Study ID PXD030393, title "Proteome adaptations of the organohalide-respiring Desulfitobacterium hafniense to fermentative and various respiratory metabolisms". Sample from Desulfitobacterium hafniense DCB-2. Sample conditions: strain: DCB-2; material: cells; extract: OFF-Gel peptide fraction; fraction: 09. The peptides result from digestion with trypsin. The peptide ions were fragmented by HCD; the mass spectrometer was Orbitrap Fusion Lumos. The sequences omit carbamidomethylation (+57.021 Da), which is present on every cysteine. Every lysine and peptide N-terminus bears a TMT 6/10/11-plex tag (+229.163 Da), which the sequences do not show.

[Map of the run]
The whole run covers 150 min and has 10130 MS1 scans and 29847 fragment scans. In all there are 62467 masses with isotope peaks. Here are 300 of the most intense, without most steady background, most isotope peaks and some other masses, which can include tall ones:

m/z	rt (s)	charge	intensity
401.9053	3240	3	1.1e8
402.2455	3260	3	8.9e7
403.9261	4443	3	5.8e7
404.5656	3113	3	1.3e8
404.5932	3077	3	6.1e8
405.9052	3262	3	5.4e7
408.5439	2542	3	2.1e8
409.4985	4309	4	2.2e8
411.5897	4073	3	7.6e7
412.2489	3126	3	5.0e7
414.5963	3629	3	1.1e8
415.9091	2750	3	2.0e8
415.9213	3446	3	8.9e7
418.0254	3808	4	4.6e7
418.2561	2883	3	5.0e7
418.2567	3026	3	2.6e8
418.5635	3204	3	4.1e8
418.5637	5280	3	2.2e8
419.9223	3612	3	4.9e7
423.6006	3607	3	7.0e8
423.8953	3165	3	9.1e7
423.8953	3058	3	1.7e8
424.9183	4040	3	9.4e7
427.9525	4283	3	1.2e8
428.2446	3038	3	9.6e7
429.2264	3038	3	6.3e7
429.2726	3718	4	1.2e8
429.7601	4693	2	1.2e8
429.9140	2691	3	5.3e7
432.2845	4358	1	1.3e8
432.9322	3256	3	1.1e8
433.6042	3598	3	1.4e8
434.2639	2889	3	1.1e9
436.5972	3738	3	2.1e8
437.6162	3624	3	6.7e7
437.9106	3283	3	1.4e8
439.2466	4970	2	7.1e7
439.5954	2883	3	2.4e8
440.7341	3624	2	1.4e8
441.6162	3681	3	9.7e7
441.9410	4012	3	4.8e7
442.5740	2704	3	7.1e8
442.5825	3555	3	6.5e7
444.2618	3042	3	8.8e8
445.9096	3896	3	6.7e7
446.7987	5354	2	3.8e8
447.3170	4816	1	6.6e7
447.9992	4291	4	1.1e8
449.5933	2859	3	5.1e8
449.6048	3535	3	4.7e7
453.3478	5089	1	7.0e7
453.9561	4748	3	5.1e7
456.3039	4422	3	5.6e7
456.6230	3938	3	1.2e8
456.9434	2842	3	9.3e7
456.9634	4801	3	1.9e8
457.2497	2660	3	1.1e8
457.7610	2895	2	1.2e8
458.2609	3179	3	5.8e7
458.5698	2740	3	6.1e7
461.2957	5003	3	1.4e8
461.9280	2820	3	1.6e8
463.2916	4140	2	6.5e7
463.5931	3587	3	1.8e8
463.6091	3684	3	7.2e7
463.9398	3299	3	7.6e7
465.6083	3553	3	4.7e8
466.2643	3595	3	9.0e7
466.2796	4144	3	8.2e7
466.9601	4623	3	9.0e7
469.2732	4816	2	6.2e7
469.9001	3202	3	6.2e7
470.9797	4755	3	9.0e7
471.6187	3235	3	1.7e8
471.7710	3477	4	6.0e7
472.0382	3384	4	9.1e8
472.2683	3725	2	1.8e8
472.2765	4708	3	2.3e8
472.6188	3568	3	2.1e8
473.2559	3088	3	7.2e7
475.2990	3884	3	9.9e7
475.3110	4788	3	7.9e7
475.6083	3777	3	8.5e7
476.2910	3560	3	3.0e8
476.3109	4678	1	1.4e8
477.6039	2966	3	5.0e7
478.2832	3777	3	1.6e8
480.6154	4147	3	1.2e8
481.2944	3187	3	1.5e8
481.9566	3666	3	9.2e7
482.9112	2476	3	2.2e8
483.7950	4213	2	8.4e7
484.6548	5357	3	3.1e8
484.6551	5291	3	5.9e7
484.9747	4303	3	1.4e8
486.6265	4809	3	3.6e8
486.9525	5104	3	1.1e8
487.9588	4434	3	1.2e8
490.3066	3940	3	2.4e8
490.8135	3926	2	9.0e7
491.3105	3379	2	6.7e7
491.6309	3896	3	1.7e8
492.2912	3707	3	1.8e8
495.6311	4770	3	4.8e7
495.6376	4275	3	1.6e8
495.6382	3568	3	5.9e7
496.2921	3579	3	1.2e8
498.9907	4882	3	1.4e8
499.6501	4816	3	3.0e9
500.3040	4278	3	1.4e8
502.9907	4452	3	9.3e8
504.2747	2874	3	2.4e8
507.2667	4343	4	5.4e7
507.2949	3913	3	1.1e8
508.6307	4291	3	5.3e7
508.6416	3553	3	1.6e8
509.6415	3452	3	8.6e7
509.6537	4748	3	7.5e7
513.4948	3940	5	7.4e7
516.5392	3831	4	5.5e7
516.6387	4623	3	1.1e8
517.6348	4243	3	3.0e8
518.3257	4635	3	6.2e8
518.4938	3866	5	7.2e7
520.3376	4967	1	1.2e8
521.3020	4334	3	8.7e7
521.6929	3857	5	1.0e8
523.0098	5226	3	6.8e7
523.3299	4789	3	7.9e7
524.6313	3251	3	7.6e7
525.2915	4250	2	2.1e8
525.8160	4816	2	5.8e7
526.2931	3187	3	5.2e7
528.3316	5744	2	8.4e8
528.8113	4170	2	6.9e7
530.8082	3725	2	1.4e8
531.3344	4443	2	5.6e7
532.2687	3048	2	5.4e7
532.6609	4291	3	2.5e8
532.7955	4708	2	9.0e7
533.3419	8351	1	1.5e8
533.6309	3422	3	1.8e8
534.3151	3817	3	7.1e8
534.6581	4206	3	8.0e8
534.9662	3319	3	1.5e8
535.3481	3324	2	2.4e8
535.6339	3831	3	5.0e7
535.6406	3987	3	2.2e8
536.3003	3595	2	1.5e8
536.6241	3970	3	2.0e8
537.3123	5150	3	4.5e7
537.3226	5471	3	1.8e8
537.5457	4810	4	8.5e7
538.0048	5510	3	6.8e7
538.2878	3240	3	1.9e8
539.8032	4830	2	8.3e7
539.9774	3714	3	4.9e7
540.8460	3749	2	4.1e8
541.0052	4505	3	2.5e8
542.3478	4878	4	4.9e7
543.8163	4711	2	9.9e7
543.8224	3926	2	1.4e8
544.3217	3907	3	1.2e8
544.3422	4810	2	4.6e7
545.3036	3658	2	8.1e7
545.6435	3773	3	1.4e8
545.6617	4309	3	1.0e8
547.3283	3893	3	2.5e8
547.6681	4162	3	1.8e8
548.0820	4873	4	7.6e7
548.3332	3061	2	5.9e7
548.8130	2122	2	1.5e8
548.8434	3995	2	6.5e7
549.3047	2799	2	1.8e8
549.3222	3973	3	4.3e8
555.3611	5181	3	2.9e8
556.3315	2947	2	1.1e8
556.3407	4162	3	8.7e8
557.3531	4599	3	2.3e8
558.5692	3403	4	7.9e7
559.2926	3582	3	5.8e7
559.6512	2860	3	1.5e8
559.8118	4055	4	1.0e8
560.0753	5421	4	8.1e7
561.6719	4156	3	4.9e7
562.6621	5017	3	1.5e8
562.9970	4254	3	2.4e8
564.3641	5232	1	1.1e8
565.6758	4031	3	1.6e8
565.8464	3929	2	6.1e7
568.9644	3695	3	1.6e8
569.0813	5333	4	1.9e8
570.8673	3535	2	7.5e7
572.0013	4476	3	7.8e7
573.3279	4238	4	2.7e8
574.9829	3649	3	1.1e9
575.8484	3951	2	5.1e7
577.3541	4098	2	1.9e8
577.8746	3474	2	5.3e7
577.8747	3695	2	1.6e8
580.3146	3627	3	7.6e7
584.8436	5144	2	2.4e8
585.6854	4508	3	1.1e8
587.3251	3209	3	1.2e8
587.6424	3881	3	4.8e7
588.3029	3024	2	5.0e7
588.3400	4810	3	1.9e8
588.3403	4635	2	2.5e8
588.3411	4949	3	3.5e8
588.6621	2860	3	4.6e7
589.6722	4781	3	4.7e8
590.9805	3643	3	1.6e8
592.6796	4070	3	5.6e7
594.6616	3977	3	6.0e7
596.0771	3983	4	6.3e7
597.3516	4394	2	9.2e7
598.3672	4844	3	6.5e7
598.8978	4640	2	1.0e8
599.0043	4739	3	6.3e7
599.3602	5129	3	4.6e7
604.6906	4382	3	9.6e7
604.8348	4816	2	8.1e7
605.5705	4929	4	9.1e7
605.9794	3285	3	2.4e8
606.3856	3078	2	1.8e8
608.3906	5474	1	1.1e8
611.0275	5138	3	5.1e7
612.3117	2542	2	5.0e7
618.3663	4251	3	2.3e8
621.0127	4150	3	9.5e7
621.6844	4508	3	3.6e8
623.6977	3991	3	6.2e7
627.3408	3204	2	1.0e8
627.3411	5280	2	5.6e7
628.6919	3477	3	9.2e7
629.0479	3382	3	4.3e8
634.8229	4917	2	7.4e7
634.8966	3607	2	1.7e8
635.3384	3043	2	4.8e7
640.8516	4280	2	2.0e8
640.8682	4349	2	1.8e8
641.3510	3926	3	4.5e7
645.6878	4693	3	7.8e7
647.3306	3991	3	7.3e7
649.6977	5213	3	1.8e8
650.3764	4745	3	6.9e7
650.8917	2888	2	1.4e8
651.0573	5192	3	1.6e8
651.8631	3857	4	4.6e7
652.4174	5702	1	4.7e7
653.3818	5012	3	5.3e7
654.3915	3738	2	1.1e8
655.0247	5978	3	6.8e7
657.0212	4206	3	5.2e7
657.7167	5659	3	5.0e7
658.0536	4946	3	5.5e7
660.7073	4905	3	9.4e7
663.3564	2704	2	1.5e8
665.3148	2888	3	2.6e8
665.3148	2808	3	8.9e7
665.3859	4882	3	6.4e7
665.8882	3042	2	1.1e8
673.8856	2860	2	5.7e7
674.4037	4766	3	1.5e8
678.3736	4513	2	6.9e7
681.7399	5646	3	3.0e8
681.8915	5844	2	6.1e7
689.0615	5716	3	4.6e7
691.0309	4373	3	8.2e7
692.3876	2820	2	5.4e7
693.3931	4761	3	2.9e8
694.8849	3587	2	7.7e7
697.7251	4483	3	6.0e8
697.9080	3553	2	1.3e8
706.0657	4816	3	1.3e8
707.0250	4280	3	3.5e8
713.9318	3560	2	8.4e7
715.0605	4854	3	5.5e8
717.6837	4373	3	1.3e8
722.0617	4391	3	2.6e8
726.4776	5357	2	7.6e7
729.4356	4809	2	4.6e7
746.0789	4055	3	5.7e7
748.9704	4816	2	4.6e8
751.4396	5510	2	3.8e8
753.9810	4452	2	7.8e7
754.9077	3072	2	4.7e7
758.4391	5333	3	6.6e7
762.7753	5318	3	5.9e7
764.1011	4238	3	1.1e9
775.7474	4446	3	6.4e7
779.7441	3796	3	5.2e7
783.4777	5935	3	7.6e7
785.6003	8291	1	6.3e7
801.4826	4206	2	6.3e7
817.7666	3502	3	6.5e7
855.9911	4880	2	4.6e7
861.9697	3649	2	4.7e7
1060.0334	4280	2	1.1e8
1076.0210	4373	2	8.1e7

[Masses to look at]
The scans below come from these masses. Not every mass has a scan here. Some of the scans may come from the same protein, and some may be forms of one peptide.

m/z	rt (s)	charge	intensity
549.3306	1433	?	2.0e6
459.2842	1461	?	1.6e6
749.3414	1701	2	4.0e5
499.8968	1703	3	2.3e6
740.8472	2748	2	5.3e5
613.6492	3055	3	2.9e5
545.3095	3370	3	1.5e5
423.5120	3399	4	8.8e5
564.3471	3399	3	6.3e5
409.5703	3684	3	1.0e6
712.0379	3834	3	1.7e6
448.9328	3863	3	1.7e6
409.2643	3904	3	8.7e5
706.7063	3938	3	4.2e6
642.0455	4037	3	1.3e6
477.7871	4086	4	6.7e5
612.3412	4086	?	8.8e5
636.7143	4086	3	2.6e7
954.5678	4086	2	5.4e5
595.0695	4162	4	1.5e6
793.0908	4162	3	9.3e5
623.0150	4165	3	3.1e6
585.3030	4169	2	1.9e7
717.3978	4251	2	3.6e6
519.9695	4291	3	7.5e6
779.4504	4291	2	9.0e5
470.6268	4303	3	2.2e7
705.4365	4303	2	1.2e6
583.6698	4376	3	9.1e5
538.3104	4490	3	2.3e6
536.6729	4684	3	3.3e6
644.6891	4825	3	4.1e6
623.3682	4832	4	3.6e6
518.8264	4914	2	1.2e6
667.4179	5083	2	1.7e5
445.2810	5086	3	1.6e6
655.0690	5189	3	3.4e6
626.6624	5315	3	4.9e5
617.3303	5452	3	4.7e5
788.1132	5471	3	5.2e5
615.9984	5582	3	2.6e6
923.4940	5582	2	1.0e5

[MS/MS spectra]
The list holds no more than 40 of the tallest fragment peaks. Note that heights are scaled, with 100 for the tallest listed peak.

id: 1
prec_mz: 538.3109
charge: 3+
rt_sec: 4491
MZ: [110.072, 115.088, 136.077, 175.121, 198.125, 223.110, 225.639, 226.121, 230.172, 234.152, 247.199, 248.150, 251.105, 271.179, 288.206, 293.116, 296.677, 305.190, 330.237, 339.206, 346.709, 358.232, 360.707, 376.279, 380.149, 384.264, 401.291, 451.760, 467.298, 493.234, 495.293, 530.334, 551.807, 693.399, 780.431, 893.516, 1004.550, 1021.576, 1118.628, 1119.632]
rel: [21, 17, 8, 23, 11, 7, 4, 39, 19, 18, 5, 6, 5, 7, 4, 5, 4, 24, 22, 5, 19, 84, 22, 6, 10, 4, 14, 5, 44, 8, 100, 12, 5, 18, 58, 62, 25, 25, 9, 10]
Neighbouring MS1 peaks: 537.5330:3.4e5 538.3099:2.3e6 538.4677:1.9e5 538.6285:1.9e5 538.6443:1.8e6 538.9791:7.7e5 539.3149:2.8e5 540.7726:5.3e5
Putative peptide: QHPQLSYELIR (prob. 99%)
What each peak is: 175.121 y1 | 288.206 y2 | 401.291 y3 | 530.334 y4 | 693.399 y5 | 780.431 y6 | 893.516 y7 | 1021.576 y8 | 1118.628 y9 | 358.232 b1 | 495.293 b2 | 248.150 b2^2+ | 296.677 b3^2+ | 360.707 b4^2+ | 271.179 y2-17 | 384.264 y3-17 | 1004.550 y8-17 | 451.760 b6-18^2+ | 330.237 a1 | 467.298 a2 | 198.125 internal PQ-28 | 223.110 internal SY-28 | 226.121 internal PQ | 251.105 internal SY | 293.116 internal YE | 339.206 internal PQL | 380.149 internal SYE | 493.234 internal LSYE | 110.072 imm. H | 136.077 imm. Y | 230.172 whole tag | 1119.632 y9 isotope

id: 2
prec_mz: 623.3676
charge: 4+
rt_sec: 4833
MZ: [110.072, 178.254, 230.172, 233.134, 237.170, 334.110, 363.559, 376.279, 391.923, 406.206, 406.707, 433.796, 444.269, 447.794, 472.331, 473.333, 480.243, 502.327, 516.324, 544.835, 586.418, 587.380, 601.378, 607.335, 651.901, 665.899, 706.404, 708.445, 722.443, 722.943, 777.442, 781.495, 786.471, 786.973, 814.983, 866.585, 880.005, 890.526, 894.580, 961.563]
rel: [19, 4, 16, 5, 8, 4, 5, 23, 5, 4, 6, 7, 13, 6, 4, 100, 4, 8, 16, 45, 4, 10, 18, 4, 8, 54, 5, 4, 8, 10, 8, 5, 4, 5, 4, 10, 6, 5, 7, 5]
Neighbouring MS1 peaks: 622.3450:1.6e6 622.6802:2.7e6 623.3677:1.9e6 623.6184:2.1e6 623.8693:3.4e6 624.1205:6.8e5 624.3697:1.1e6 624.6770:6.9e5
Putative peptide: VRPAQLHGIEIQGEM(+15.99)IPK (prob. 99%)
What each peak is: 376.279 y1 | 473.333 y2 | 237.170 y2^2+ | 586.418 y3 | 781.495 b5 | 894.580 b6 | 447.794 b6^2+ | 516.324 b7^2+ | 544.835 b8^2+ | 363.559 b8^3+ | 601.378 b9^2+ | 665.899 b10^2+ | 444.269 b10^3+ | 722.443 b11^2+ | 786.471 b12^2+ | 814.983 b13^2+ | 866.585 a6 | 334.110 internal GEM(+15.99) | 110.072 imm. H | 230.172 whole tag | 722.943 b11^2+ isotope | 786.973 b12^2+ isotope

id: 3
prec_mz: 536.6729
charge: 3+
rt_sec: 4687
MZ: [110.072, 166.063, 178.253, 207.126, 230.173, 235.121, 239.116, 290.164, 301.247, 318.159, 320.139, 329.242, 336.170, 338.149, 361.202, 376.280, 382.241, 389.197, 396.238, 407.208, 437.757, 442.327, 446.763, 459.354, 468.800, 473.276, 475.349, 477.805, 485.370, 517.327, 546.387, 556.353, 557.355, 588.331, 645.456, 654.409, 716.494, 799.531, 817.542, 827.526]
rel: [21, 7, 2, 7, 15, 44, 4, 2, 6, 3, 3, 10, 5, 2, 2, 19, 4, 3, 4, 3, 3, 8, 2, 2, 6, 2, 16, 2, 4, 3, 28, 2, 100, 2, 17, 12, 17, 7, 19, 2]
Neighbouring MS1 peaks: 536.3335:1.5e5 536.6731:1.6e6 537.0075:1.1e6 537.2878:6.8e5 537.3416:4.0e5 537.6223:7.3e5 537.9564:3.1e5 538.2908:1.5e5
Putative peptide: VLDPHTAVAVK (prob. 99%)
What each peak is: 376.280 y1 | 475.349 y2 | 546.387 y3 | 645.456 y4 | 716.494 y5 | 817.542 y6 | 477.805 y7^2+ | 329.242 b1 | 442.327 b2 | 557.355 b3 | 654.409 b4 | 396.238 b5^2+ | 446.763 b6^2+ | 799.531 y6-18 | 468.800 y7-18^2+ | 517.327 y8-18^2+ | 437.757 b6-18^2+ | 473.276 b7-18^2+ | 301.247 a1 | 207.126 internal PH-28 | 235.121 internal PH | 239.116 internal HT | 318.159 internal PHT-18 | 336.170 internal PHT | 407.208 internal PHTA | 110.072 imm. H | 230.173 whole tag

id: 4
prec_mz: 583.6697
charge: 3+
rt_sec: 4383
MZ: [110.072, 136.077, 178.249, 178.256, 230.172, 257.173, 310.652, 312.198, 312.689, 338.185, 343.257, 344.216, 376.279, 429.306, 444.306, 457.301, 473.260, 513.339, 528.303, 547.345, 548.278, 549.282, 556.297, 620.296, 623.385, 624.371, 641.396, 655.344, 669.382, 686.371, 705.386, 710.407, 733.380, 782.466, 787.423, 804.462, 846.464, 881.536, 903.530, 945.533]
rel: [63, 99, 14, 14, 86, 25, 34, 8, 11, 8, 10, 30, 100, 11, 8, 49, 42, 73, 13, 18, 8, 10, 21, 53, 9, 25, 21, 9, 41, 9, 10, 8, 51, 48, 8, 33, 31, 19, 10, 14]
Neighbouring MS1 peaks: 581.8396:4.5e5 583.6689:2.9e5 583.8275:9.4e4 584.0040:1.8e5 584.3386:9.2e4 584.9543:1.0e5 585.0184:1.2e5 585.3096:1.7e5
Putative peptide: ENM(+15.99)LLVYQHK (prob. 98%)
What each peak is: 376.279 y1 | 513.339 y2 | 257.173 y2^2+ | 641.396 y3 | 804.462 y4 | 903.530 y5 | 473.260 b2 | 620.296 b3 | 733.380 b4 | 846.464 b5 | 945.533 b6 | 623.385 y3-18 | 624.371 y3-17 | 312.689 y3-17^2+ | 556.297 b3-64 | 669.382 b4-64 | 782.466 b5-64 | 881.536 b6-64 | 705.386 a4 | 110.072 imm. H | 136.077 imm. Y | 230.172 whole tag

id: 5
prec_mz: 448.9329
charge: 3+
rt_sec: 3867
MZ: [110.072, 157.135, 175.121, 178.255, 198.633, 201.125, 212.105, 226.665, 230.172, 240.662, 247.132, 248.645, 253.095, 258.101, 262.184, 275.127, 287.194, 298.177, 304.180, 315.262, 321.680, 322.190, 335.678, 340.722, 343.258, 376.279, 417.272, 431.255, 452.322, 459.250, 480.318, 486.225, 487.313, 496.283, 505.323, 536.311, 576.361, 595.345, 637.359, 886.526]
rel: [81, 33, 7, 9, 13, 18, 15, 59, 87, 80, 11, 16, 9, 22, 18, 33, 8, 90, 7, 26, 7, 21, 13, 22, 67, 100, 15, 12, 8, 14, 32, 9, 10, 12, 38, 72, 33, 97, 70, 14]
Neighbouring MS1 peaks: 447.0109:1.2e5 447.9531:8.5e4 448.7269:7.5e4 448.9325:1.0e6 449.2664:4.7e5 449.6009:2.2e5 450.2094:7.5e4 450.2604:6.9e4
Putative peptide: IHDITCK (prob. 99%)
What each peak is: 376.279 y1 | 536.311 y2 | 637.359 y3 | 343.258 b1 | 480.318 b2 | 240.662 b2^2+ | 595.345 b3 | 298.177 b3^2+ | 315.262 a1 | 452.322 a2 | 253.095 internal HD | 110.072 imm. H | 230.172 whole tag

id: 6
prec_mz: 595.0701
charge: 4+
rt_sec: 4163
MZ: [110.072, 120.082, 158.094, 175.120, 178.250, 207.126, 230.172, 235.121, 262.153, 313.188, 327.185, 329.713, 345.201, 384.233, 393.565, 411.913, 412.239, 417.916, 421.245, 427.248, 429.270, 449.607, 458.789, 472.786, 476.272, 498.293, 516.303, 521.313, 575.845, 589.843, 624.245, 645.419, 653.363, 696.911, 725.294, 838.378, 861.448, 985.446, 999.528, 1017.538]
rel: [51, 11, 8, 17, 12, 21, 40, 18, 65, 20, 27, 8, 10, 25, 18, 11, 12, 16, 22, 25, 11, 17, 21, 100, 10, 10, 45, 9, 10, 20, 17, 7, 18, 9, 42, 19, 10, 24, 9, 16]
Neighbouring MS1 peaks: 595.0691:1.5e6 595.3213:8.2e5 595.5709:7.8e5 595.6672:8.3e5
Putative peptide: DNQKPHTLFITCSDSR (prob. 99%)
What each peak is: 175.120 y1 | 262.153 y2 | 624.245 y5 | 725.294 y6 | 838.378 y7 | 985.446 y8 | 345.201 b1 | 472.786 b4^2+ | 521.313 b5^2+ | 589.843 b6^2+ | 393.565 b6^3+ | 427.248 b7^3+ | 696.911 b8^2+ | 158.094 y1-17 | 207.126 internal PH-28 | 235.121 internal PH | 110.072 imm. H | 120.082 imm. F | 230.172 whole tag

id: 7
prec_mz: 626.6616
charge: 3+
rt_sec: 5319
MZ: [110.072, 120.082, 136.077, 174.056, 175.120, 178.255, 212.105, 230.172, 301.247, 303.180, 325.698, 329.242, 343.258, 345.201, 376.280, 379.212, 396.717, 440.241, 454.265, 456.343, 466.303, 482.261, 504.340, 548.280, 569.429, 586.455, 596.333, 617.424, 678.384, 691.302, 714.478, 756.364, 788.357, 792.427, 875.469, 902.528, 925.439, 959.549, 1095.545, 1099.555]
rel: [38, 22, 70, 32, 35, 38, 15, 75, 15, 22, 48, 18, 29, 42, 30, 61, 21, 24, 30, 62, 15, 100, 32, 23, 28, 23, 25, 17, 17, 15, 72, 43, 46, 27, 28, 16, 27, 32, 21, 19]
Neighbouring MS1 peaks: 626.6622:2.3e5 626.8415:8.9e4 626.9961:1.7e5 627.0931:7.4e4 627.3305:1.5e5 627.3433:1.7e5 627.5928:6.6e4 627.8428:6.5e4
Putative peptide: IILW(+31.99)DGYCGVHQR (prob. 90%)
What each peak is: 175.120 y1 | 303.180 y2 | 440.241 y3 | 596.333 y5 | 756.364 y6 | 343.258 b1 | 456.343 b2 | 569.429 b3 | 902.528 b5 | 959.549 b6 | 110.072 imm. H | 136.077 imm. Y | 230.172 whole tag

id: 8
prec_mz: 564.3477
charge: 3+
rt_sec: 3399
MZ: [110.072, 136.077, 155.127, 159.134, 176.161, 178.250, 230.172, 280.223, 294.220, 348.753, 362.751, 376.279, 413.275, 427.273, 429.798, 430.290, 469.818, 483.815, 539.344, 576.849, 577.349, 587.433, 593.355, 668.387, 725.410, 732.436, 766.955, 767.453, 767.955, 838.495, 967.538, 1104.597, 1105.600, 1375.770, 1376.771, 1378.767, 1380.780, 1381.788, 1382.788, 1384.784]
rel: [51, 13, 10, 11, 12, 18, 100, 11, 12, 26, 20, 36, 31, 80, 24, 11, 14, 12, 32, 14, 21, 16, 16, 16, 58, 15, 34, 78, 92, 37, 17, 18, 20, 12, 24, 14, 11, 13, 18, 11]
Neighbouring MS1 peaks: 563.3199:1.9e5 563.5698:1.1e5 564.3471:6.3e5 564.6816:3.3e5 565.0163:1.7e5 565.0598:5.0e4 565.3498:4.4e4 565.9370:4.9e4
Putative peptide: KHEIGEYK (prob. 99%)
What each peak is: 376.279 y1 | 539.344 y2 | 668.387 y3 | 725.410 y4 | 838.495 y5 | 967.538 y6 | 1104.597 y7 | 587.433 b1 | 294.220 b1^2+ | 362.751 b2^2+ | 427.273 b3^2+ | 483.815 b4^2+ | 576.849 b6^2+ | 110.072 imm. H | 136.077 imm. Y | 230.172 whole tag | 1105.600 y7 isotope

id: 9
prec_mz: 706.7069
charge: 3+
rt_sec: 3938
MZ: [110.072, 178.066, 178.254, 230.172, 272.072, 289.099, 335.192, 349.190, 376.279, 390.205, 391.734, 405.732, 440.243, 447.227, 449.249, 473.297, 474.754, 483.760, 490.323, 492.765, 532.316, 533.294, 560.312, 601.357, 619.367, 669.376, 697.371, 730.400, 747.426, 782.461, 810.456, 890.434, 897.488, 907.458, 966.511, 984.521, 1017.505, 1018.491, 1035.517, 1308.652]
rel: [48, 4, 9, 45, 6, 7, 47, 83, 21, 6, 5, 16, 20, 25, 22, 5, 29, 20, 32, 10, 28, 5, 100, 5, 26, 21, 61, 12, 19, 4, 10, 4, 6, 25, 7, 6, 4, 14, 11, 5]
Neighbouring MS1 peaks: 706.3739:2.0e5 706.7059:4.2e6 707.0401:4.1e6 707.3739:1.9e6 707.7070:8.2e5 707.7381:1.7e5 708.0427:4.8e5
Putative peptide: CGLHISSVQCQENK (prob. 99%)
What each peak is: 376.279 y1 | 490.323 y2 | 619.367 y3 | 747.426 y4 | 907.458 y5 | 1035.517 y6 | 1308.652 y9 | 390.205 b1 | 447.227 b2 | 560.312 b3 | 697.371 b4 | 349.190 b4^2+ | 810.456 b5 | 405.732 b5^2+ | 897.488 b6 | 449.249 b6^2+ | 984.521 b7 | 492.765 b7^2+ | 473.297 y2-17 | 601.357 y3-18 | 730.400 y4-17 | 890.434 y5-17 | 1017.505 y6-18 | 1018.491 y6-17 | 440.243 b6-18^2+ | 966.511 b7-18 | 483.760 b7-18^2+ | 533.294 b8-18^2+ | 532.316 a3 | 669.376 a4 | 782.461 a5 | 289.099 internal QC | 110.072 imm. H | 230.172 whole tag

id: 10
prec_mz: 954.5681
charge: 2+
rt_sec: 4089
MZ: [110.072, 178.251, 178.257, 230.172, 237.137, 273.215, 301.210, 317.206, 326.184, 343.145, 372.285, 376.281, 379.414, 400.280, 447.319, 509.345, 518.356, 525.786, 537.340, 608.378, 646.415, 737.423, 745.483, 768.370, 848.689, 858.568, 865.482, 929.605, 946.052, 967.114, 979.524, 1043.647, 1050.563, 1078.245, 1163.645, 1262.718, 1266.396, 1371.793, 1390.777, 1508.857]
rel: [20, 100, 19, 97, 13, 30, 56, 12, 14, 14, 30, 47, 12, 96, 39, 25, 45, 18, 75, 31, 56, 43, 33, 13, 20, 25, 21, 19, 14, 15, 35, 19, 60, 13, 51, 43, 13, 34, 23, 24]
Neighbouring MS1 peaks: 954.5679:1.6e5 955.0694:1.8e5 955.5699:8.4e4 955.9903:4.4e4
Putative peptide: AVHAEQNALVQAAK (prob. 99%)
What each peak is: 376.281 y1 | 447.319 y2 | 518.356 y3 | 646.415 y4 | 745.483 y5 | 858.568 y6 | 929.605 y7 | 1043.647 y8 | 1371.793 y11 | 1508.857 y12 | 301.210 b1 | 400.280 b2 | 537.340 b3 | 608.378 b4 | 737.423 b5 | 865.482 b6 | 979.524 b7 | 1050.563 b8 | 525.786 b8^2+ | 1163.645 b9 | 1262.718 b10 | 1390.777 b11 | 273.215 a1 | 372.285 a2 | 509.345 a3 | 946.052 precursor-17^2+ | 237.137 internal VH | 110.072 imm. H | 230.172 whole tag

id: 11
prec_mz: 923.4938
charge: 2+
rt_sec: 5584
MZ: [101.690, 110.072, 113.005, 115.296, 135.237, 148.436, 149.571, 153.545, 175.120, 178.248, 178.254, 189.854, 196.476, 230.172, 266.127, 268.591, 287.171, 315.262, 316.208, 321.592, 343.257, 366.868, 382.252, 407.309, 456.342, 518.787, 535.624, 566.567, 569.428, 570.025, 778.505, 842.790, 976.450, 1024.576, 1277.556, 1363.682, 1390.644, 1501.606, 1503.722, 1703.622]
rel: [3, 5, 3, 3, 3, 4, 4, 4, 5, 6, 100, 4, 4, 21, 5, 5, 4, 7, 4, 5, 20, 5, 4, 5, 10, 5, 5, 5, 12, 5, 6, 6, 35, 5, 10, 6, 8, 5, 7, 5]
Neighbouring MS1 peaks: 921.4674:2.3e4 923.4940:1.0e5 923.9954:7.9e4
Compared with scan 7, the neutral mass is about 31.99 Da lighter. Recurring here: scan 7's b1, b2, b3 and y1.
Putative peptide: IILWDGYCGVHQR (prob. 90%)
What each peak is: 175.120 y1 | 976.450 y8 | 1277.556 y10 | 1390.644 y11 | 1503.722 y12 | 343.257 b1 | 456.342 b2 | 569.428 b3 | 315.262 a1 | 110.072 imm. H | 230.172 whole tag

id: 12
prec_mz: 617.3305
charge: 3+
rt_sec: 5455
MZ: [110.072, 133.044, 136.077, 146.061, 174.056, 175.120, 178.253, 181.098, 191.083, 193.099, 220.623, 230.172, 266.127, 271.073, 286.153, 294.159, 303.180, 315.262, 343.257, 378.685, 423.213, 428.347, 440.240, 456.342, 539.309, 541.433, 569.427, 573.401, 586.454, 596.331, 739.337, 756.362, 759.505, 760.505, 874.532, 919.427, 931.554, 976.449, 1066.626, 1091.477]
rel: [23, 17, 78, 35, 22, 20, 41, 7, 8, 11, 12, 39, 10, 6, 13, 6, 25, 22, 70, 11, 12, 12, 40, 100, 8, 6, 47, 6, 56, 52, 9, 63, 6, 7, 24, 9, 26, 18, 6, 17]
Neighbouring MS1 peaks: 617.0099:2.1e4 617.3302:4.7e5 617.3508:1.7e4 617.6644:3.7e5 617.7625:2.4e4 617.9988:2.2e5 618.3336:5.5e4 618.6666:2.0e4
Compared with scan 11, this peptide measures about 4.00 Da heavier. Recurring here: that scan's b1, b2, b3, y1 and y8.
Putative peptide: IILW(+3.99)DGYCGVHQR (prob. 90%)
What each peak is: 175.120 y1 | 303.180 y2 | 440.240 y3 | 220.623 y3^2+ | 539.309 y4 | 596.331 y5 | 756.362 y6 | 378.685 y6^2+ | 919.427 y7 | 976.449 y8 | 1091.477 y9 | 343.257 b1 | 456.342 b2 | 569.427 b3 | 759.505 b4 | 874.532 b5 | 931.554 b6 | 286.153 y2-17 | 423.213 y3-17 | 739.337 y6-17 | 315.262 a1 | 428.347 a2 | 541.433 a3 | 266.127 internal HQ | 294.159 internal GVH | 110.072 imm. H | 133.044 imm. C(cam) | 136.077 imm. Y | 230.172 whole tag

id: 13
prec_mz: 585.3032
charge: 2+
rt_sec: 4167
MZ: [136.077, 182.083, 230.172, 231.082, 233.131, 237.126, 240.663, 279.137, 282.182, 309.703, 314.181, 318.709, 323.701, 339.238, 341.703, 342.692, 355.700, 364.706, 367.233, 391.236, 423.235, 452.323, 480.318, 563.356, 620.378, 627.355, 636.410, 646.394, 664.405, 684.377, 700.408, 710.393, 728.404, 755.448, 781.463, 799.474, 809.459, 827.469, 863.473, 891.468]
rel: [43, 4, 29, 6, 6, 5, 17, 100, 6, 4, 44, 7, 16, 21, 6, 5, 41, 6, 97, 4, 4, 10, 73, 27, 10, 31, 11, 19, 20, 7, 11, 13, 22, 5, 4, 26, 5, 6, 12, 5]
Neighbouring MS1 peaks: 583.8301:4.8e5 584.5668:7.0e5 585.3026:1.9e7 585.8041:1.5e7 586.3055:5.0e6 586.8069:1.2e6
Putative peptide: HLM(+15.99)TYPY (prob. 99%)
What each peak is: 182.083 y1 | 279.137 y2 | 367.233 b1 | 480.318 b2 | 627.355 b3 | 728.404 b4 | 364.706 b4^2+ | 891.468 b5 | 563.356 b3-64 | 664.405 b4-64 | 710.393 b4-18 | 355.700 b4-18^2+ | 827.469 b5-64 | 339.238 a1 | 452.323 a2 | 700.408 a4 | 863.473 a5 | 136.077 imm. Y | 230.172 whole tag

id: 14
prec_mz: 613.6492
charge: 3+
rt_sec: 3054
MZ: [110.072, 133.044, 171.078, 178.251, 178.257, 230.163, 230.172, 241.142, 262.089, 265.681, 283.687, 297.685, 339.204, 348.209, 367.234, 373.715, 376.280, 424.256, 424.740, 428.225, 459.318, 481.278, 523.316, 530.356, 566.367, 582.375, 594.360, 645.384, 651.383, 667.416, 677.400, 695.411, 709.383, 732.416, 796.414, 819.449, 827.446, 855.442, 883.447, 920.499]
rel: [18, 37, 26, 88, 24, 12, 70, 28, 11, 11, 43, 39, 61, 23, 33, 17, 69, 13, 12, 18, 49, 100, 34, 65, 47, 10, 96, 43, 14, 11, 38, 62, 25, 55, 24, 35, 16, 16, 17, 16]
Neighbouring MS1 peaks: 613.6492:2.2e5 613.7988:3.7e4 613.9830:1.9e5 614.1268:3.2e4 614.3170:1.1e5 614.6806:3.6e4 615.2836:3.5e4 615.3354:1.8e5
Putative peptide: HGGLTCTSSN(+0.98)AM(+15.99)K (prob. 55%) or anything else (prob. 45%)
What each peak is: 376.280 y1 | 523.316 y2 | 709.383 y4 | 796.414 y5 | 883.447 y6 | 367.234 b1 | 424.256 b2 | 481.278 b3 | 241.142 b3^2+ | 594.360 b4 | 297.685 b4^2+ | 695.411 b5 | 348.209 b5^2+ | 855.442 b6 | 428.225 b6^2+ | 459.318 y2-64 | 530.356 y3-64 | 645.384 y4-64 | 732.416 y5-64 | 819.449 y6-64 | 920.499 y7-64 | 677.400 b5-18 | 339.204 b5-18^2+ | 566.367 a4 | 667.416 a5 | 827.446 a6 | 262.089 internal TC | 110.072 imm. H | 133.044 imm. C(cam) | 230.172 whole tag

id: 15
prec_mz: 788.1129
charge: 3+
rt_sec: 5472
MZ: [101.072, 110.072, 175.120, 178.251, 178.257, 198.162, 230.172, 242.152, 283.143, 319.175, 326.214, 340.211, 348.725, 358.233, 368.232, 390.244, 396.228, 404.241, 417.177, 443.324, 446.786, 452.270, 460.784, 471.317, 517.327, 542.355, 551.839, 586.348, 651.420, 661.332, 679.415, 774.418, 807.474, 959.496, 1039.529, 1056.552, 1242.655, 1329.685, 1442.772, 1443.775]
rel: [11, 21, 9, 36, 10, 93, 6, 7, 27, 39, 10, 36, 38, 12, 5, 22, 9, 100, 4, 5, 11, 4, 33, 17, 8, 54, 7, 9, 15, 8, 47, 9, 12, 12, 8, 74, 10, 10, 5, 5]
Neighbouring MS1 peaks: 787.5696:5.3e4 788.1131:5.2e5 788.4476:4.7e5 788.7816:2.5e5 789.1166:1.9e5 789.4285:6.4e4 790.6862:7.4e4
Putative peptide: QIAHQLLSSVPGQIQVDGSR (prob. 99%)
What each peak is: 175.120 y1 | 319.175 y3 | 661.332 y6 | 774.418 y7 | 959.496 y9 | 1056.552 y10 | 1242.655 y12 | 1329.685 y13 | 1442.772 y14 | 358.233 b1 | 471.317 b2 | 542.355 b3 | 679.415 b4 | 340.211 b4^2+ | 807.474 b5 | 404.241 b5^2+ | 460.784 b6^2+ | 517.327 b7^2+ | 417.177 y4-17 | 1039.529 y10-17 | 452.270 b6-17^2+ | 551.839 b8-18^2+ | 443.324 a2 | 651.420 a4 | 242.152 internal QL | 283.143 internal PGQ | 396.228 internal PGQI | 101.072 imm. Q | 110.072 imm. H | 230.172 whole tag | 1443.775 y14 isotope

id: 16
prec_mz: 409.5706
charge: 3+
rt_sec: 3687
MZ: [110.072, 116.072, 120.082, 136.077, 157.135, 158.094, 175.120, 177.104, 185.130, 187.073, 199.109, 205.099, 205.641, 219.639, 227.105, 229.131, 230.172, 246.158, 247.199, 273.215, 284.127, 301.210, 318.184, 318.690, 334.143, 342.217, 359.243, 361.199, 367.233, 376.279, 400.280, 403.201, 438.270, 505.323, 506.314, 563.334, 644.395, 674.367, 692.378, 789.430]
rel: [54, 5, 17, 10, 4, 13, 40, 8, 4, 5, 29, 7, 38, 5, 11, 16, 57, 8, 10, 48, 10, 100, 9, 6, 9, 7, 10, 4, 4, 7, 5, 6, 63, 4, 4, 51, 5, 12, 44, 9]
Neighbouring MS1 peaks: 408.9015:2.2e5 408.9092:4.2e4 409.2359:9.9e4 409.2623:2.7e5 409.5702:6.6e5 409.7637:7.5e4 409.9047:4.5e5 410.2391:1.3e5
Putative peptide: AHPEGFLAR (prob. 99%)
What each peak is: 175.120 y1 | 246.158 y2 | 359.243 y3 | 506.314 y4 | 563.334 y5 | 692.378 y6 | 789.430 y7 | 301.210 b1 | 438.270 b2 | 219.639 b2^2+ | 361.199 b5^2+ | 158.094 y1-17 | 229.131 y2-17 | 342.217 y3-17 | 674.367 y6-18 | 273.215 a1 | 157.135 internal LA-28 | 177.104 internal GF-28 | 185.130 internal LA | 187.073 internal EG | 199.109 internal PE-28 | 205.099 internal GF | 227.105 internal PE | 284.127 internal PEG | 318.184 internal GFL | 334.143 internal EGF | 110.072 imm. H | 120.082 imm. F | 230.172 whole tag

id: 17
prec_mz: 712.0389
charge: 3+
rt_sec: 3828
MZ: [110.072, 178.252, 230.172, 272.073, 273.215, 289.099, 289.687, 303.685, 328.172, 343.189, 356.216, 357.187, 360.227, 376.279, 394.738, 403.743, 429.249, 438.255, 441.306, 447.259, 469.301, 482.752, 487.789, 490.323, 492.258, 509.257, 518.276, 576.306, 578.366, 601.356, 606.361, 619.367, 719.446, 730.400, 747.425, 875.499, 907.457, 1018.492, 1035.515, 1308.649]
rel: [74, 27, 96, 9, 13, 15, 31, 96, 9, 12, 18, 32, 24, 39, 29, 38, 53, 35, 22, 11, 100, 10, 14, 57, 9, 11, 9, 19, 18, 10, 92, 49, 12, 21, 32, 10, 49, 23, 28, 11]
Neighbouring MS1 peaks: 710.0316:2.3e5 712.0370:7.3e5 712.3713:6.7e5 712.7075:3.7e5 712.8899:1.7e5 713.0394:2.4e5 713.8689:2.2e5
Putative peptide: unassigned

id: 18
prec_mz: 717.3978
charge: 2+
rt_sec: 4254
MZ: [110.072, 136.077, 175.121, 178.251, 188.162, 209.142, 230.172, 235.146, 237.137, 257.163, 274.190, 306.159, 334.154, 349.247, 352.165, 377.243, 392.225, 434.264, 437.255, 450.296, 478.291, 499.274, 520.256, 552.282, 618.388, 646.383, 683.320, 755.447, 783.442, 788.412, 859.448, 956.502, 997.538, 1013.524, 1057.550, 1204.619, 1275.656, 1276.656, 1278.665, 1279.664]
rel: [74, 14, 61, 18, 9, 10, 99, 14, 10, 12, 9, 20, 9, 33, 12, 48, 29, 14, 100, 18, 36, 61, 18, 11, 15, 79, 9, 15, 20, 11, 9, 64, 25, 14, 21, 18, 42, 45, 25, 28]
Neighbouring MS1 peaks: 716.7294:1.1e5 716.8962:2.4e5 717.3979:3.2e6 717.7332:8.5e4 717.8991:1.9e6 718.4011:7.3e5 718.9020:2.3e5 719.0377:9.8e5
Putative peptide: FTPAHVDYVR (prob. 99%)
What each peak is: 175.121 y1 | 274.190 y2 | 437.255 y3 | 552.282 y4 | 788.412 y6 | 859.448 y7 | 956.502 y8 | 1057.550 y9 | 377.243 b1 | 478.291 b2 | 646.383 b4 | 783.442 b5 | 392.225 b5^2+ | 997.538 b7 | 499.274 b7^2+ | 257.163 y2-17 | 349.247 a1 | 450.296 a2 | 618.388 a4 | 755.447 a5 | 209.142 internal HV-28 | 237.137 internal HV | 306.159 internal PAH | 352.165 internal HVD | 520.256 internal PAHVD | 683.320 internal PAHVDY | 110.072 imm. H | 136.077 imm. Y | 230.172 whole tag

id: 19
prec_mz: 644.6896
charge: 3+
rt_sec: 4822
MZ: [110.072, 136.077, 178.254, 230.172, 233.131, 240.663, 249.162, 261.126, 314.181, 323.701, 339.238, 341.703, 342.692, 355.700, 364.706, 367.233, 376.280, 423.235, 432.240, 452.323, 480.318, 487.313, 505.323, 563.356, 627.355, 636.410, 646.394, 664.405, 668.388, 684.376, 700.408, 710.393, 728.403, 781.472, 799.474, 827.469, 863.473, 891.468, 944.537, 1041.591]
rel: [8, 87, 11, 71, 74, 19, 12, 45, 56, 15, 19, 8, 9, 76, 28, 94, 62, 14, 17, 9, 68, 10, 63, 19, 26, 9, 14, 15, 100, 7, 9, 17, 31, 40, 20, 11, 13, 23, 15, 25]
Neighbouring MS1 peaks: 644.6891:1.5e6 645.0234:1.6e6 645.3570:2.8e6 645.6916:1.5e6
Compared with scan 13, the neutral mass is about 762.46 Da heavier. Shared peaks include that scan's b1, b2, b3, b4, b4^2+ and b5. Moved by the same mass: that scan's y1 to 944.537 (y5 here), y2 to 1041.591 (y6 here).
Putative peptide: HLM(+15.99)TYPYIYEK (prob. 99%)
What each peak is: 376.280 y1 | 505.323 y2 | 668.388 y3 | 781.472 y4 | 944.537 y5 | 1041.591 y6 | 367.233 b1 | 480.318 b2 | 240.663 b2^2+ | 627.355 b3 | 314.181 b3^2+ | 728.403 b4 | 364.706 b4^2+ | 891.468 b5 | 487.313 y2-18 | 563.356 b3-64 | 664.405 b4-64 | 710.393 b4-18 | 355.700 b4-18^2+ | 827.469 b5-64 | 339.238 a1 | 452.323 a2 | 700.408 a4 | 863.473 a5 | 233.131 internal YP-28 | 261.126 internal YP | 110.072 imm. H | 136.077 imm. Y | 230.172 whole tag

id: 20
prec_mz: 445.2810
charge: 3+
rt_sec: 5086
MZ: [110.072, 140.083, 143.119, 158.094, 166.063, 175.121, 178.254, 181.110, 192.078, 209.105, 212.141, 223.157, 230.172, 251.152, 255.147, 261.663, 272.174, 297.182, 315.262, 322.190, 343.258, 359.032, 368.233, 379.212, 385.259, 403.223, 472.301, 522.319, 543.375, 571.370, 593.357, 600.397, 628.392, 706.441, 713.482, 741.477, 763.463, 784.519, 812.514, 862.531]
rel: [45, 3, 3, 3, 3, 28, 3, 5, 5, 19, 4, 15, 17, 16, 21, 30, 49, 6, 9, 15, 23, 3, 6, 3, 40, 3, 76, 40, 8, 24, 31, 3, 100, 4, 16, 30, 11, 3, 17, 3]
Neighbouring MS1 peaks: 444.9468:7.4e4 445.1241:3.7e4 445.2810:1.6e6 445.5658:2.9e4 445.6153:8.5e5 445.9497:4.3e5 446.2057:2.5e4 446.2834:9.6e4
Putative peptide: LEVGLAHLPR (prob. 99%)
What each peak is: 175.121 y1 | 272.174 y2 | 385.259 y3 | 522.319 y4 | 261.663 y4^2+ | 593.357 y5 | 297.182 y5^2+ | 706.441 y6 | 763.463 y7 | 862.531 y8 | 343.258 b1 | 472.301 b2 | 571.370 b3 | 628.392 b4 | 741.477 b5 | 812.514 b6 | 158.094 y1-17 | 255.147 y2-17 | 368.233 y3-17 | 315.262 a1 | 543.375 a3 | 600.397 a4 | 713.482 a5 | 784.519 a6 | 181.110 internal AH-28 | 209.105 internal AH | 223.157 internal HL-28 | 251.152 internal HL | 322.190 internal LAH | 379.212 internal GLAH | 110.072 imm. H | 230.172 whole tag

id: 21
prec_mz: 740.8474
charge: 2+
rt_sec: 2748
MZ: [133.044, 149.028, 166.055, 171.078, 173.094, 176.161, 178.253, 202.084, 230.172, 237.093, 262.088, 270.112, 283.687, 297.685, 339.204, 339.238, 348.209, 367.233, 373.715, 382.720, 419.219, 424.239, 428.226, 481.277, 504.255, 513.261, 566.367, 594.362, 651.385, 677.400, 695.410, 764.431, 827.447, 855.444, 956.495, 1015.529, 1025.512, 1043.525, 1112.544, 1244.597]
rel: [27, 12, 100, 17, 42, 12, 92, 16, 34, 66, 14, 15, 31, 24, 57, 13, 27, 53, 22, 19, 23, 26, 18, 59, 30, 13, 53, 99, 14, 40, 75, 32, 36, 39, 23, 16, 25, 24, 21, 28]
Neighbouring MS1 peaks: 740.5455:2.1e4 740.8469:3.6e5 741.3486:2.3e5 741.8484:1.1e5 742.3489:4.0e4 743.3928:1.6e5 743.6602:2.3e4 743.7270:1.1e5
Putative peptide: HGGLTCTSSNAM(+15.99) (prob. 99%)
What each peak is: 166.055 y1 | 237.093 y2 | 367.233 b1 | 481.277 b3 | 594.362 b4 | 695.410 b5 | 855.444 b6 | 428.226 b6^2+ | 956.495 b7 | 1043.525 b8 | 1244.597 b10 | 173.094 y2-64 | 677.400 b5-18 | 419.219 b6-18^2+ | 1025.512 b8-18 | 513.261 b8-18^2+ | 1112.544 b9-18 | 339.238 a1 | 566.367 a4 | 827.447 a6 | 1015.529 a8 | 202.084 internal SN | 262.088 internal TC | 133.044 imm. C(cam) | 230.172 whole tag

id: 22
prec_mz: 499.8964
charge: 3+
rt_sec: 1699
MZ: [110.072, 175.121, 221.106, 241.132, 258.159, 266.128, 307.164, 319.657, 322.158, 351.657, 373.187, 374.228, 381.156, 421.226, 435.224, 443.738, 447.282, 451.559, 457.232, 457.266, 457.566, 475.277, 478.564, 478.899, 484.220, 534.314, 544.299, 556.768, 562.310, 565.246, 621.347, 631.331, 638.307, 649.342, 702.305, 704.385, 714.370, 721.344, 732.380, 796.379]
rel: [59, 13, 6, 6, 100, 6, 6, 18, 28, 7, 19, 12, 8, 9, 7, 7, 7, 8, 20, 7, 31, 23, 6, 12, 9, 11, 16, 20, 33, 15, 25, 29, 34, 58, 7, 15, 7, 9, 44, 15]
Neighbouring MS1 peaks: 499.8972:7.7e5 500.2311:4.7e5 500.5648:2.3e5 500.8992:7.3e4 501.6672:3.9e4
Putative peptide: GSTSSM(+15.99)HQDM(+15.99)R (prob. 99%)
What each peak is: 175.121 y1 | 322.158 y2 | 565.246 y4 | 702.305 y5 | 351.657 y5^2+ | 374.228 b2 | 475.277 b3 | 562.310 b4 | 649.342 b5 | 796.379 b6 | 258.159 y2-64 | 373.187 y3-64 | 638.307 y5-64 | 319.657 y5-64^2+ | 457.266 b3-18 | 544.299 b4-18 | 631.331 b5-18 | 732.380 b6-64 | 447.282 a3 | 534.314 a4 | 621.347 a5 | 478.564 precursor-64^3+ | 266.128 internal HQ | 381.156 internal HQD | 110.072 imm. H

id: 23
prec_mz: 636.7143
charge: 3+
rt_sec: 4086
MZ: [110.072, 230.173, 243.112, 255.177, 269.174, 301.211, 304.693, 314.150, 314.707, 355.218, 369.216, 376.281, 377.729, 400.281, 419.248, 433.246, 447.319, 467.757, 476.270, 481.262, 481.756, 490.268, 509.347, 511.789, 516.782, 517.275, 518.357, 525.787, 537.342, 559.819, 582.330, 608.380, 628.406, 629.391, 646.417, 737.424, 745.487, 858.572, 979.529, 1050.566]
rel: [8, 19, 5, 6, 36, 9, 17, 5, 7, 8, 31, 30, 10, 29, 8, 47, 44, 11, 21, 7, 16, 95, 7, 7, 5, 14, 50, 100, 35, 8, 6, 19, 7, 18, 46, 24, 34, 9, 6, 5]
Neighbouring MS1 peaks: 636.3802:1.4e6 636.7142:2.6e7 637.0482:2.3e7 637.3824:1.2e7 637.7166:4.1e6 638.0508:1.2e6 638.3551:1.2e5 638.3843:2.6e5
Same neutral mass as scan 10, at another charge and at about the same time. Shared peaks include that scan's b8, b8^2+, y1, y2, y3, y4, y5 and y6.
Putative peptide: AVHAEQNALVQAAK (prob. 99%)
What each peak is: 376.281 y1 | 447.319 y2 | 518.357 y3 | 646.417 y4 | 745.487 y5 | 858.572 y6 | 301.211 b1 | 400.281 b2 | 537.342 b3 | 269.174 b3^2+ | 608.380 b4 | 304.693 b4^2+ | 737.424 b5 | 369.216 b5^2+ | 433.246 b6^2+ | 979.529 b7 | 490.268 b7^2+ | 1050.566 b8 | 525.787 b8^2+ | 582.330 b9^2+ | 628.406 y4-18 | 629.391 y4-17 | 481.262 b7-18^2+ | 481.756 b7-17^2+ | 516.782 b8-18^2+ | 517.275 b8-17^2+ | 509.347 a3 | 243.112 internal QN | 314.150 internal QNA | 110.072 imm. H | 230.173 whole tag

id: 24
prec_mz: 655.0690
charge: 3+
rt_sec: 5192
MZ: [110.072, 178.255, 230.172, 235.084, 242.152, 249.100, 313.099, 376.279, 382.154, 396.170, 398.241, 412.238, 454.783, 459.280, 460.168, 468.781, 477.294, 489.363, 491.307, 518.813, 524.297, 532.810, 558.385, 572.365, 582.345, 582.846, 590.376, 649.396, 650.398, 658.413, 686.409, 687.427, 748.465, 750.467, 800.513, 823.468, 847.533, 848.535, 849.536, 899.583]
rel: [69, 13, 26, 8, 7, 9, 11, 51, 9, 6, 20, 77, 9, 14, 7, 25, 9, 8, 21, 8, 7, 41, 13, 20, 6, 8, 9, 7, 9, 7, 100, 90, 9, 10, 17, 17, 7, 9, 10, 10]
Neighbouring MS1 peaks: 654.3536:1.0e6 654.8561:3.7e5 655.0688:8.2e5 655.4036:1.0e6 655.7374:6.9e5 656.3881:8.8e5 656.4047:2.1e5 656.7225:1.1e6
Putative peptide: TAGINHLQVLPVDK (prob. 99%)
What each peak is: 376.279 y1 | 491.307 y2 | 590.376 y3 | 687.427 y4 | 800.513 y5 | 899.583 y6 | 459.280 b3 | 572.365 b4 | 686.409 b5 | 823.468 b6 | 412.238 b6^2+ | 468.781 b7^2+ | 532.810 b8^2+ | 582.345 b9^2+ | 524.297 b8-17^2+ | 658.413 a5 | 649.396 precursor-17^3+ | 242.152 internal LQ | 110.072 imm. H | 230.172 whole tag | 582.846 b9^2+ isotope

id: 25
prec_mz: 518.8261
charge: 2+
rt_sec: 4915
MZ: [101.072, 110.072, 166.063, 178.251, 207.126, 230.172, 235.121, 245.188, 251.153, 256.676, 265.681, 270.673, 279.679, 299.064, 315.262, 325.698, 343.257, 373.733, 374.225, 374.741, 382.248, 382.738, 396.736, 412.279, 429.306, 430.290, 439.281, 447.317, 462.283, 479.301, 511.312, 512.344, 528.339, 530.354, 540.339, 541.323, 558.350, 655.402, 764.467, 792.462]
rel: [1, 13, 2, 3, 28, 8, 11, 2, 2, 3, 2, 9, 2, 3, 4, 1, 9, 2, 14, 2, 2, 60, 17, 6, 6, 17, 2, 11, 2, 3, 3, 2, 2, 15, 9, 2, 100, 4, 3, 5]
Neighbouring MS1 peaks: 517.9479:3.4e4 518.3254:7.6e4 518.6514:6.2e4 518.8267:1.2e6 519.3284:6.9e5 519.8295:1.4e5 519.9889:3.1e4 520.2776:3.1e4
Putative peptide: ISQPHLL (prob. 95%)
What each peak is: 245.188 y2 | 382.248 y3 | 479.301 y4 | 343.257 b1 | 430.290 b2 | 558.350 b3 | 655.402 b4 | 792.462 b5 | 396.736 b5^2+ | 412.279 b2-18 | 540.339 b3-18 | 541.323 b3-17 | 315.262 a1 | 530.354 a3 | 764.467 a5 | 207.126 internal PH-28 | 235.121 internal PH | 251.153 internal HL | 101.072 imm. Q | 110.072 imm. H | 230.172 whole tag

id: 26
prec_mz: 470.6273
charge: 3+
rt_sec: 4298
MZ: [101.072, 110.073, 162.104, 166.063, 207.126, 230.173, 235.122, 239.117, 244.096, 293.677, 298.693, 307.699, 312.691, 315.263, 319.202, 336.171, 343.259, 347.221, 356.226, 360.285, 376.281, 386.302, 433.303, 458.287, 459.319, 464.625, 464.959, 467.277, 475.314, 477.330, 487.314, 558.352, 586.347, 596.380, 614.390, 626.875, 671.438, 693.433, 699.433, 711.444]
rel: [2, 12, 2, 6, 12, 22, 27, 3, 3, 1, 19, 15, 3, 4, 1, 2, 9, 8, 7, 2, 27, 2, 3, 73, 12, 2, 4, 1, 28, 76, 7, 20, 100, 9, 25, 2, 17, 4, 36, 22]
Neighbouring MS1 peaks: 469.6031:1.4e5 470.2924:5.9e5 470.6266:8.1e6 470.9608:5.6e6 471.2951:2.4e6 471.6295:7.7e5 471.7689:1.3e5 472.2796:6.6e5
Putative peptide: LDQLPHTK (prob. 99%)
What each peak is: 376.281 y1 | 477.330 y2 | 614.390 y3 | 307.699 y3^2+ | 711.444 y4 | 356.226 y4^2+ | 343.259 b1 | 458.287 b2 | 586.347 b3 | 699.433 b4 | 467.277 b6^2+ | 459.319 y2-18 | 596.380 y3-18 | 298.693 y3-18^2+ | 693.433 y4-18 | 347.221 y4-18^2+ | 315.263 a1 | 558.352 a3 | 671.438 a4 | 464.625 precursor-18^3+ | 207.126 internal PH-28 | 235.122 internal PH | 239.117 internal HT | 244.096 internal DQ | 336.171 internal PHT | 101.072 imm. Q | 110.073 imm. H | 230.173 whole tag

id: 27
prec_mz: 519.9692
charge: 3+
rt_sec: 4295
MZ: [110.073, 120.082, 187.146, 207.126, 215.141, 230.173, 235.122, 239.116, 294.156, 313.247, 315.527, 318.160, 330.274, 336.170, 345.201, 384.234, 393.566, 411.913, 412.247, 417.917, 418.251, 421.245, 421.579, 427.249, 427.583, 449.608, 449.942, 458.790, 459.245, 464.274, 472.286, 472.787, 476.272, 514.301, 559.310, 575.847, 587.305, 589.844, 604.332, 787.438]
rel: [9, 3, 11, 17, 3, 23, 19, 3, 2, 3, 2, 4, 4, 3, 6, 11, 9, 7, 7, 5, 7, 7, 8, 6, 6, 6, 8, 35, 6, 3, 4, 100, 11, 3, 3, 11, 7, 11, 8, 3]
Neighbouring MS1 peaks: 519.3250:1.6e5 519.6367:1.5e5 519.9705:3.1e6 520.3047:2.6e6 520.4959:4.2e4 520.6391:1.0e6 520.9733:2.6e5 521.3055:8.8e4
Against scan 6, the neutral mass is about 819.37 Da lighter. Recurring here: that scan's b1, b4^2+ and b6^2+.
Putative peptide: DNQKPHTLF (prob. 95%)
What each peak is: 345.201 b1 | 459.245 b2 | 587.305 b3 | 472.787 b4^2+ | 589.844 b6^2+ | 464.274 b4-17^2+ | 559.310 a3 | 318.160 internal PHT-18 | 336.170 internal PHT | 110.073 imm. H | 120.082 imm. F | 230.173 whole tag

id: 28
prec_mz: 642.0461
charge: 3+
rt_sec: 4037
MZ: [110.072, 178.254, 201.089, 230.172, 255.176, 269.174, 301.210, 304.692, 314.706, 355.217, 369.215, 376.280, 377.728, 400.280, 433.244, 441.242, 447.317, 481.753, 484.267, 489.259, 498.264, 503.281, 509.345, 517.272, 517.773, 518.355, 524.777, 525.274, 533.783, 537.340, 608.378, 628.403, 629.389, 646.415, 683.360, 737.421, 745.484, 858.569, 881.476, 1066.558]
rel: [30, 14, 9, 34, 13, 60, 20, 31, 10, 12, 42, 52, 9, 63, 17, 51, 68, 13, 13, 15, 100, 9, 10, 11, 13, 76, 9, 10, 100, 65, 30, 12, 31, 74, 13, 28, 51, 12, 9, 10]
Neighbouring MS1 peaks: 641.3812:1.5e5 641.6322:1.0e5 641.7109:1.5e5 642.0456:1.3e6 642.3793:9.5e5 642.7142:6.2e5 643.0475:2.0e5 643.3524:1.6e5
Putative peptide: no reliable match

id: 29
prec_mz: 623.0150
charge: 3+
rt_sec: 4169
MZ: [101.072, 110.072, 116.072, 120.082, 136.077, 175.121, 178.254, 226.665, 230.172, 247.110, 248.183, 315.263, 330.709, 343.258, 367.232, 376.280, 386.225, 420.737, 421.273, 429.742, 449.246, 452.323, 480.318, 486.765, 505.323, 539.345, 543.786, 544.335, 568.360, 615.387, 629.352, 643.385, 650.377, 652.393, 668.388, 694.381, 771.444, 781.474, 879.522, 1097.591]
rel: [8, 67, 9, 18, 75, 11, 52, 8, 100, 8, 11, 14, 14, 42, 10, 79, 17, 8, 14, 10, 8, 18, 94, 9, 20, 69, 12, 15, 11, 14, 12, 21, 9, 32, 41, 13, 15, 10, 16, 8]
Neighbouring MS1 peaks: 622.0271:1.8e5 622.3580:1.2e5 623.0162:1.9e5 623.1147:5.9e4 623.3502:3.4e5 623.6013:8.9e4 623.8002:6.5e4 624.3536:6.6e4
Putative peptide: IHYQSGGNLEYK (prob. 99%)
What each peak is: 376.280 y1 | 539.345 y2 | 668.388 y3 | 781.474 y4 | 343.258 b1 | 480.318 b2 | 643.385 b3 | 771.444 b4 | 386.225 b4^2+ | 429.742 b5^2+ | 486.765 b7^2+ | 543.786 b8^2+ | 650.377 y3-18 | 420.737 b5-18^2+ | 449.246 b6-18^2+ | 315.263 a1 | 452.323 a2 | 615.387 a3 | 101.072 imm. Q | 110.072 imm. H | 136.077 imm. Y | 230.172 whole tag

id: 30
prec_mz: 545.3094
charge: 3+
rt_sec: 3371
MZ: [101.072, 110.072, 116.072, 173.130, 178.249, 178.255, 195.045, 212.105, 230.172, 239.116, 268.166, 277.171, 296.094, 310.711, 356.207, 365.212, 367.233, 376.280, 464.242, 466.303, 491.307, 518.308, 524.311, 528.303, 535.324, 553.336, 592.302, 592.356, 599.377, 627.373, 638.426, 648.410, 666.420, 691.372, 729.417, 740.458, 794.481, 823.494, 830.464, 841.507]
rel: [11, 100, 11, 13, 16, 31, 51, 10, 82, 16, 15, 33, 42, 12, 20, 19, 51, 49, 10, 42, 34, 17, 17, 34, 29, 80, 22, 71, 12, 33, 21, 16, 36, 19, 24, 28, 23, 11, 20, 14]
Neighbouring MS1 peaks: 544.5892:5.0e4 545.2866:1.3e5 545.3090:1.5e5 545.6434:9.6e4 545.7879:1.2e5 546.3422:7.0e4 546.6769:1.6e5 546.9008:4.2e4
Putative peptide: SM(+15.99)QVLTHTDK (prob. 99%)
What each peak is: 376.280 y1 | 491.307 y2 | 592.356 y3 | 729.417 y4 | 365.212 y4^2+ | 830.464 y5 | 464.242 b2 | 592.302 b3 | 691.372 b4 | 356.207 y4-18^2+ | 528.303 b3-64 | 627.373 b4-64 | 740.458 b5-64 | 841.507 b6-64 | 101.072 imm. Q | 110.072 imm. H | 230.172 whole tag

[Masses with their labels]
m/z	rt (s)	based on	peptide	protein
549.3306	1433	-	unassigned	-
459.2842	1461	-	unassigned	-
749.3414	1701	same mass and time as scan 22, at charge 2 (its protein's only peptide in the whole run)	GSTSSM(+15.99)HQDM(+15.99)R	2-dehydropantoate 2-reductase (B8G0U3) (rests on one peptide)
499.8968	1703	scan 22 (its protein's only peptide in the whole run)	GSTSSM(+15.99)HQDM(+15.99)R	2-dehydropantoate 2-reductase (B8G0U3) (rests on one peptide)
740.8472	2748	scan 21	HGGLTCTSSNAM(+15.99)	nadA
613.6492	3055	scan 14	HGGLTCTSSN(+0.98)AM(+15.99)K (uncertain)	nadA, if the peptide is right
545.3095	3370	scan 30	SM(+15.99)QVLTHTDK	Threonine synthase (B8G015)
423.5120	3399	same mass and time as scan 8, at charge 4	KHEIGEYK	NERD domain protein (B8FVB2)
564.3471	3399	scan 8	KHEIGEYK	NERD domain protein (B8FVB2)
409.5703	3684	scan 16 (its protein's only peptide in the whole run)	AHPEGFLAR	Putative cell wall binding repeat 2-containing protein (B8FWK9) (rests on one peptide)
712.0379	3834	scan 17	unassigned	-
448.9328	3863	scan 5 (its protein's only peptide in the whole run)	IHDITCK	Uncharacterized protein (B8G157) (rests on one peptide)
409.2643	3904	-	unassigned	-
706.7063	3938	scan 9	CGLHISSVQCQENK	Uncharacterized protein (B8FZZ3)
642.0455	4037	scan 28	unassigned	-
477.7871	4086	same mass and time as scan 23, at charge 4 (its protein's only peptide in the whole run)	AVHAEQNALVQAAK	CMP/dCMP deaminase zinc-binding (B8FZ67) (rests on one peptide)
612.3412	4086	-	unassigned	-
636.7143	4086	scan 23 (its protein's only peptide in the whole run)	AVHAEQNALVQAAK	CMP/dCMP deaminase zinc-binding (B8FZ67) (rests on one peptide)
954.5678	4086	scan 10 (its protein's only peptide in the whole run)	AVHAEQNALVQAAK	CMP/dCMP deaminase zinc-binding (B8FZ67) (rests on one peptide)
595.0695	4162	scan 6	DNQKPHTLFITCSDSR	Carbonic anhydrase (B8FW74)
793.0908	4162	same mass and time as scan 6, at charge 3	DNQKPHTLFITCSDSR	Carbonic anhydrase (B8FW74)
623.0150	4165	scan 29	IHYQSGGNLEYK	Prokaryotic membrane lipoprotein lipid attachment site profile (B8FSL8)
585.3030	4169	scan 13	HLM(+15.99)TYPY	Carbonic anhydrase (B8FW74)
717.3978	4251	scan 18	FTPAHVDYVR	nadA
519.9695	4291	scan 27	DNQKPHTLF	Carbonic anhydrase (B8FW74)
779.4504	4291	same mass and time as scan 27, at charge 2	DNQKPHTLF	Carbonic anhydrase (B8FW74)
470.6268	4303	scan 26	LDQLPHTK	Carbonic anhydrase (B8FW74)
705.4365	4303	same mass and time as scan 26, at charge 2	LDQLPHTK	Carbonic anhydrase (B8FW74)
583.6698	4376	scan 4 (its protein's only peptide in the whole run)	ENM(+15.99)LLVYQHK	Uroporphyrinogen decarboxylase (URO-D) domain-containing protein (B8FQI1) (rests on one peptide)
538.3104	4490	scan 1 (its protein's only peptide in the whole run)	QHPQLSYELIR	Cyclase family protein (B8FU27) (rests on one peptide)
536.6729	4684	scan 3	VLDPHTAVAVK	Threonine synthase (B8G015)
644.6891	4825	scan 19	HLM(+15.99)TYPYIYEK	Carbonic anhydrase (B8FW74)
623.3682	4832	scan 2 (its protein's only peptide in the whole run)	VRPAQLHGIEIQGEM(+15.99)IPK	aroA (rests on one peptide)
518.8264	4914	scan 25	ISQPHLL	nadA
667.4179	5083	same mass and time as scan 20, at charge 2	LEVGLAHLPR	NERD domain protein (B8FVB2)
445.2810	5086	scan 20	LEVGLAHLPR	NERD domain protein (B8FVB2)
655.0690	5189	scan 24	TAGINHLQVLPVDK	Prokaryotic membrane lipoprotein lipid attachment site profile (B8FSL8)
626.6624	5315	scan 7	IILW(+31.99)DGYCGVHQR	nadA
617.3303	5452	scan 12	IILW(+3.99)DGYCGVHQR	nadA
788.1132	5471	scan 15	QIAHQLLSSVPGQIQVDGSR	Uncharacterized protein (B8FZZ3)
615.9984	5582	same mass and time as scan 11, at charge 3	IILWDGYCGVHQR	nadA
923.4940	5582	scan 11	IILWDGYCGVHQR	nadA

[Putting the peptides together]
- Scans 3 and 30: 2 peptides of Threonine synthase (Dhaf_3053, B8G015). These scans cover residues 122-131 and 391-401 of its 494 residues.
- Scans 6, 13, 19, 26 and 27: 5 peptides of Carbonic anhydrase (Dhaf_2660, B8FW74). These scans cover residues 30-45, 118-125 and 165-175 of its 213 residues.
- Scans 7, 11, 12, 18, 21 and 25: 4 peptides of Quinolinate synthase (nadA, B8FY93). These scans cover residues 148-159, 214-236 and 317-323 of its 360 residues. Scan 14 may belong here too.
- Scans 8 and 20: 2 peptides of NERD domain protein (Dhaf_2594, B8FVB2). These scans cover residues 58-75 of its 311 residues.
- Scans 9 and 15: 2 peptides of Uncharacterized protein (Dhaf_3031, B8FZZ3). These scans cover residues 32-51 and 130-143 of its 208 residues.
- Scans 24 and 29: 2 peptides of Prokaryotic membrane lipoprotein lipid attachment site profile (Dhaf_2195, B8FSL8). These scans cover residues 295-308 and 372-383 of its 495 residues.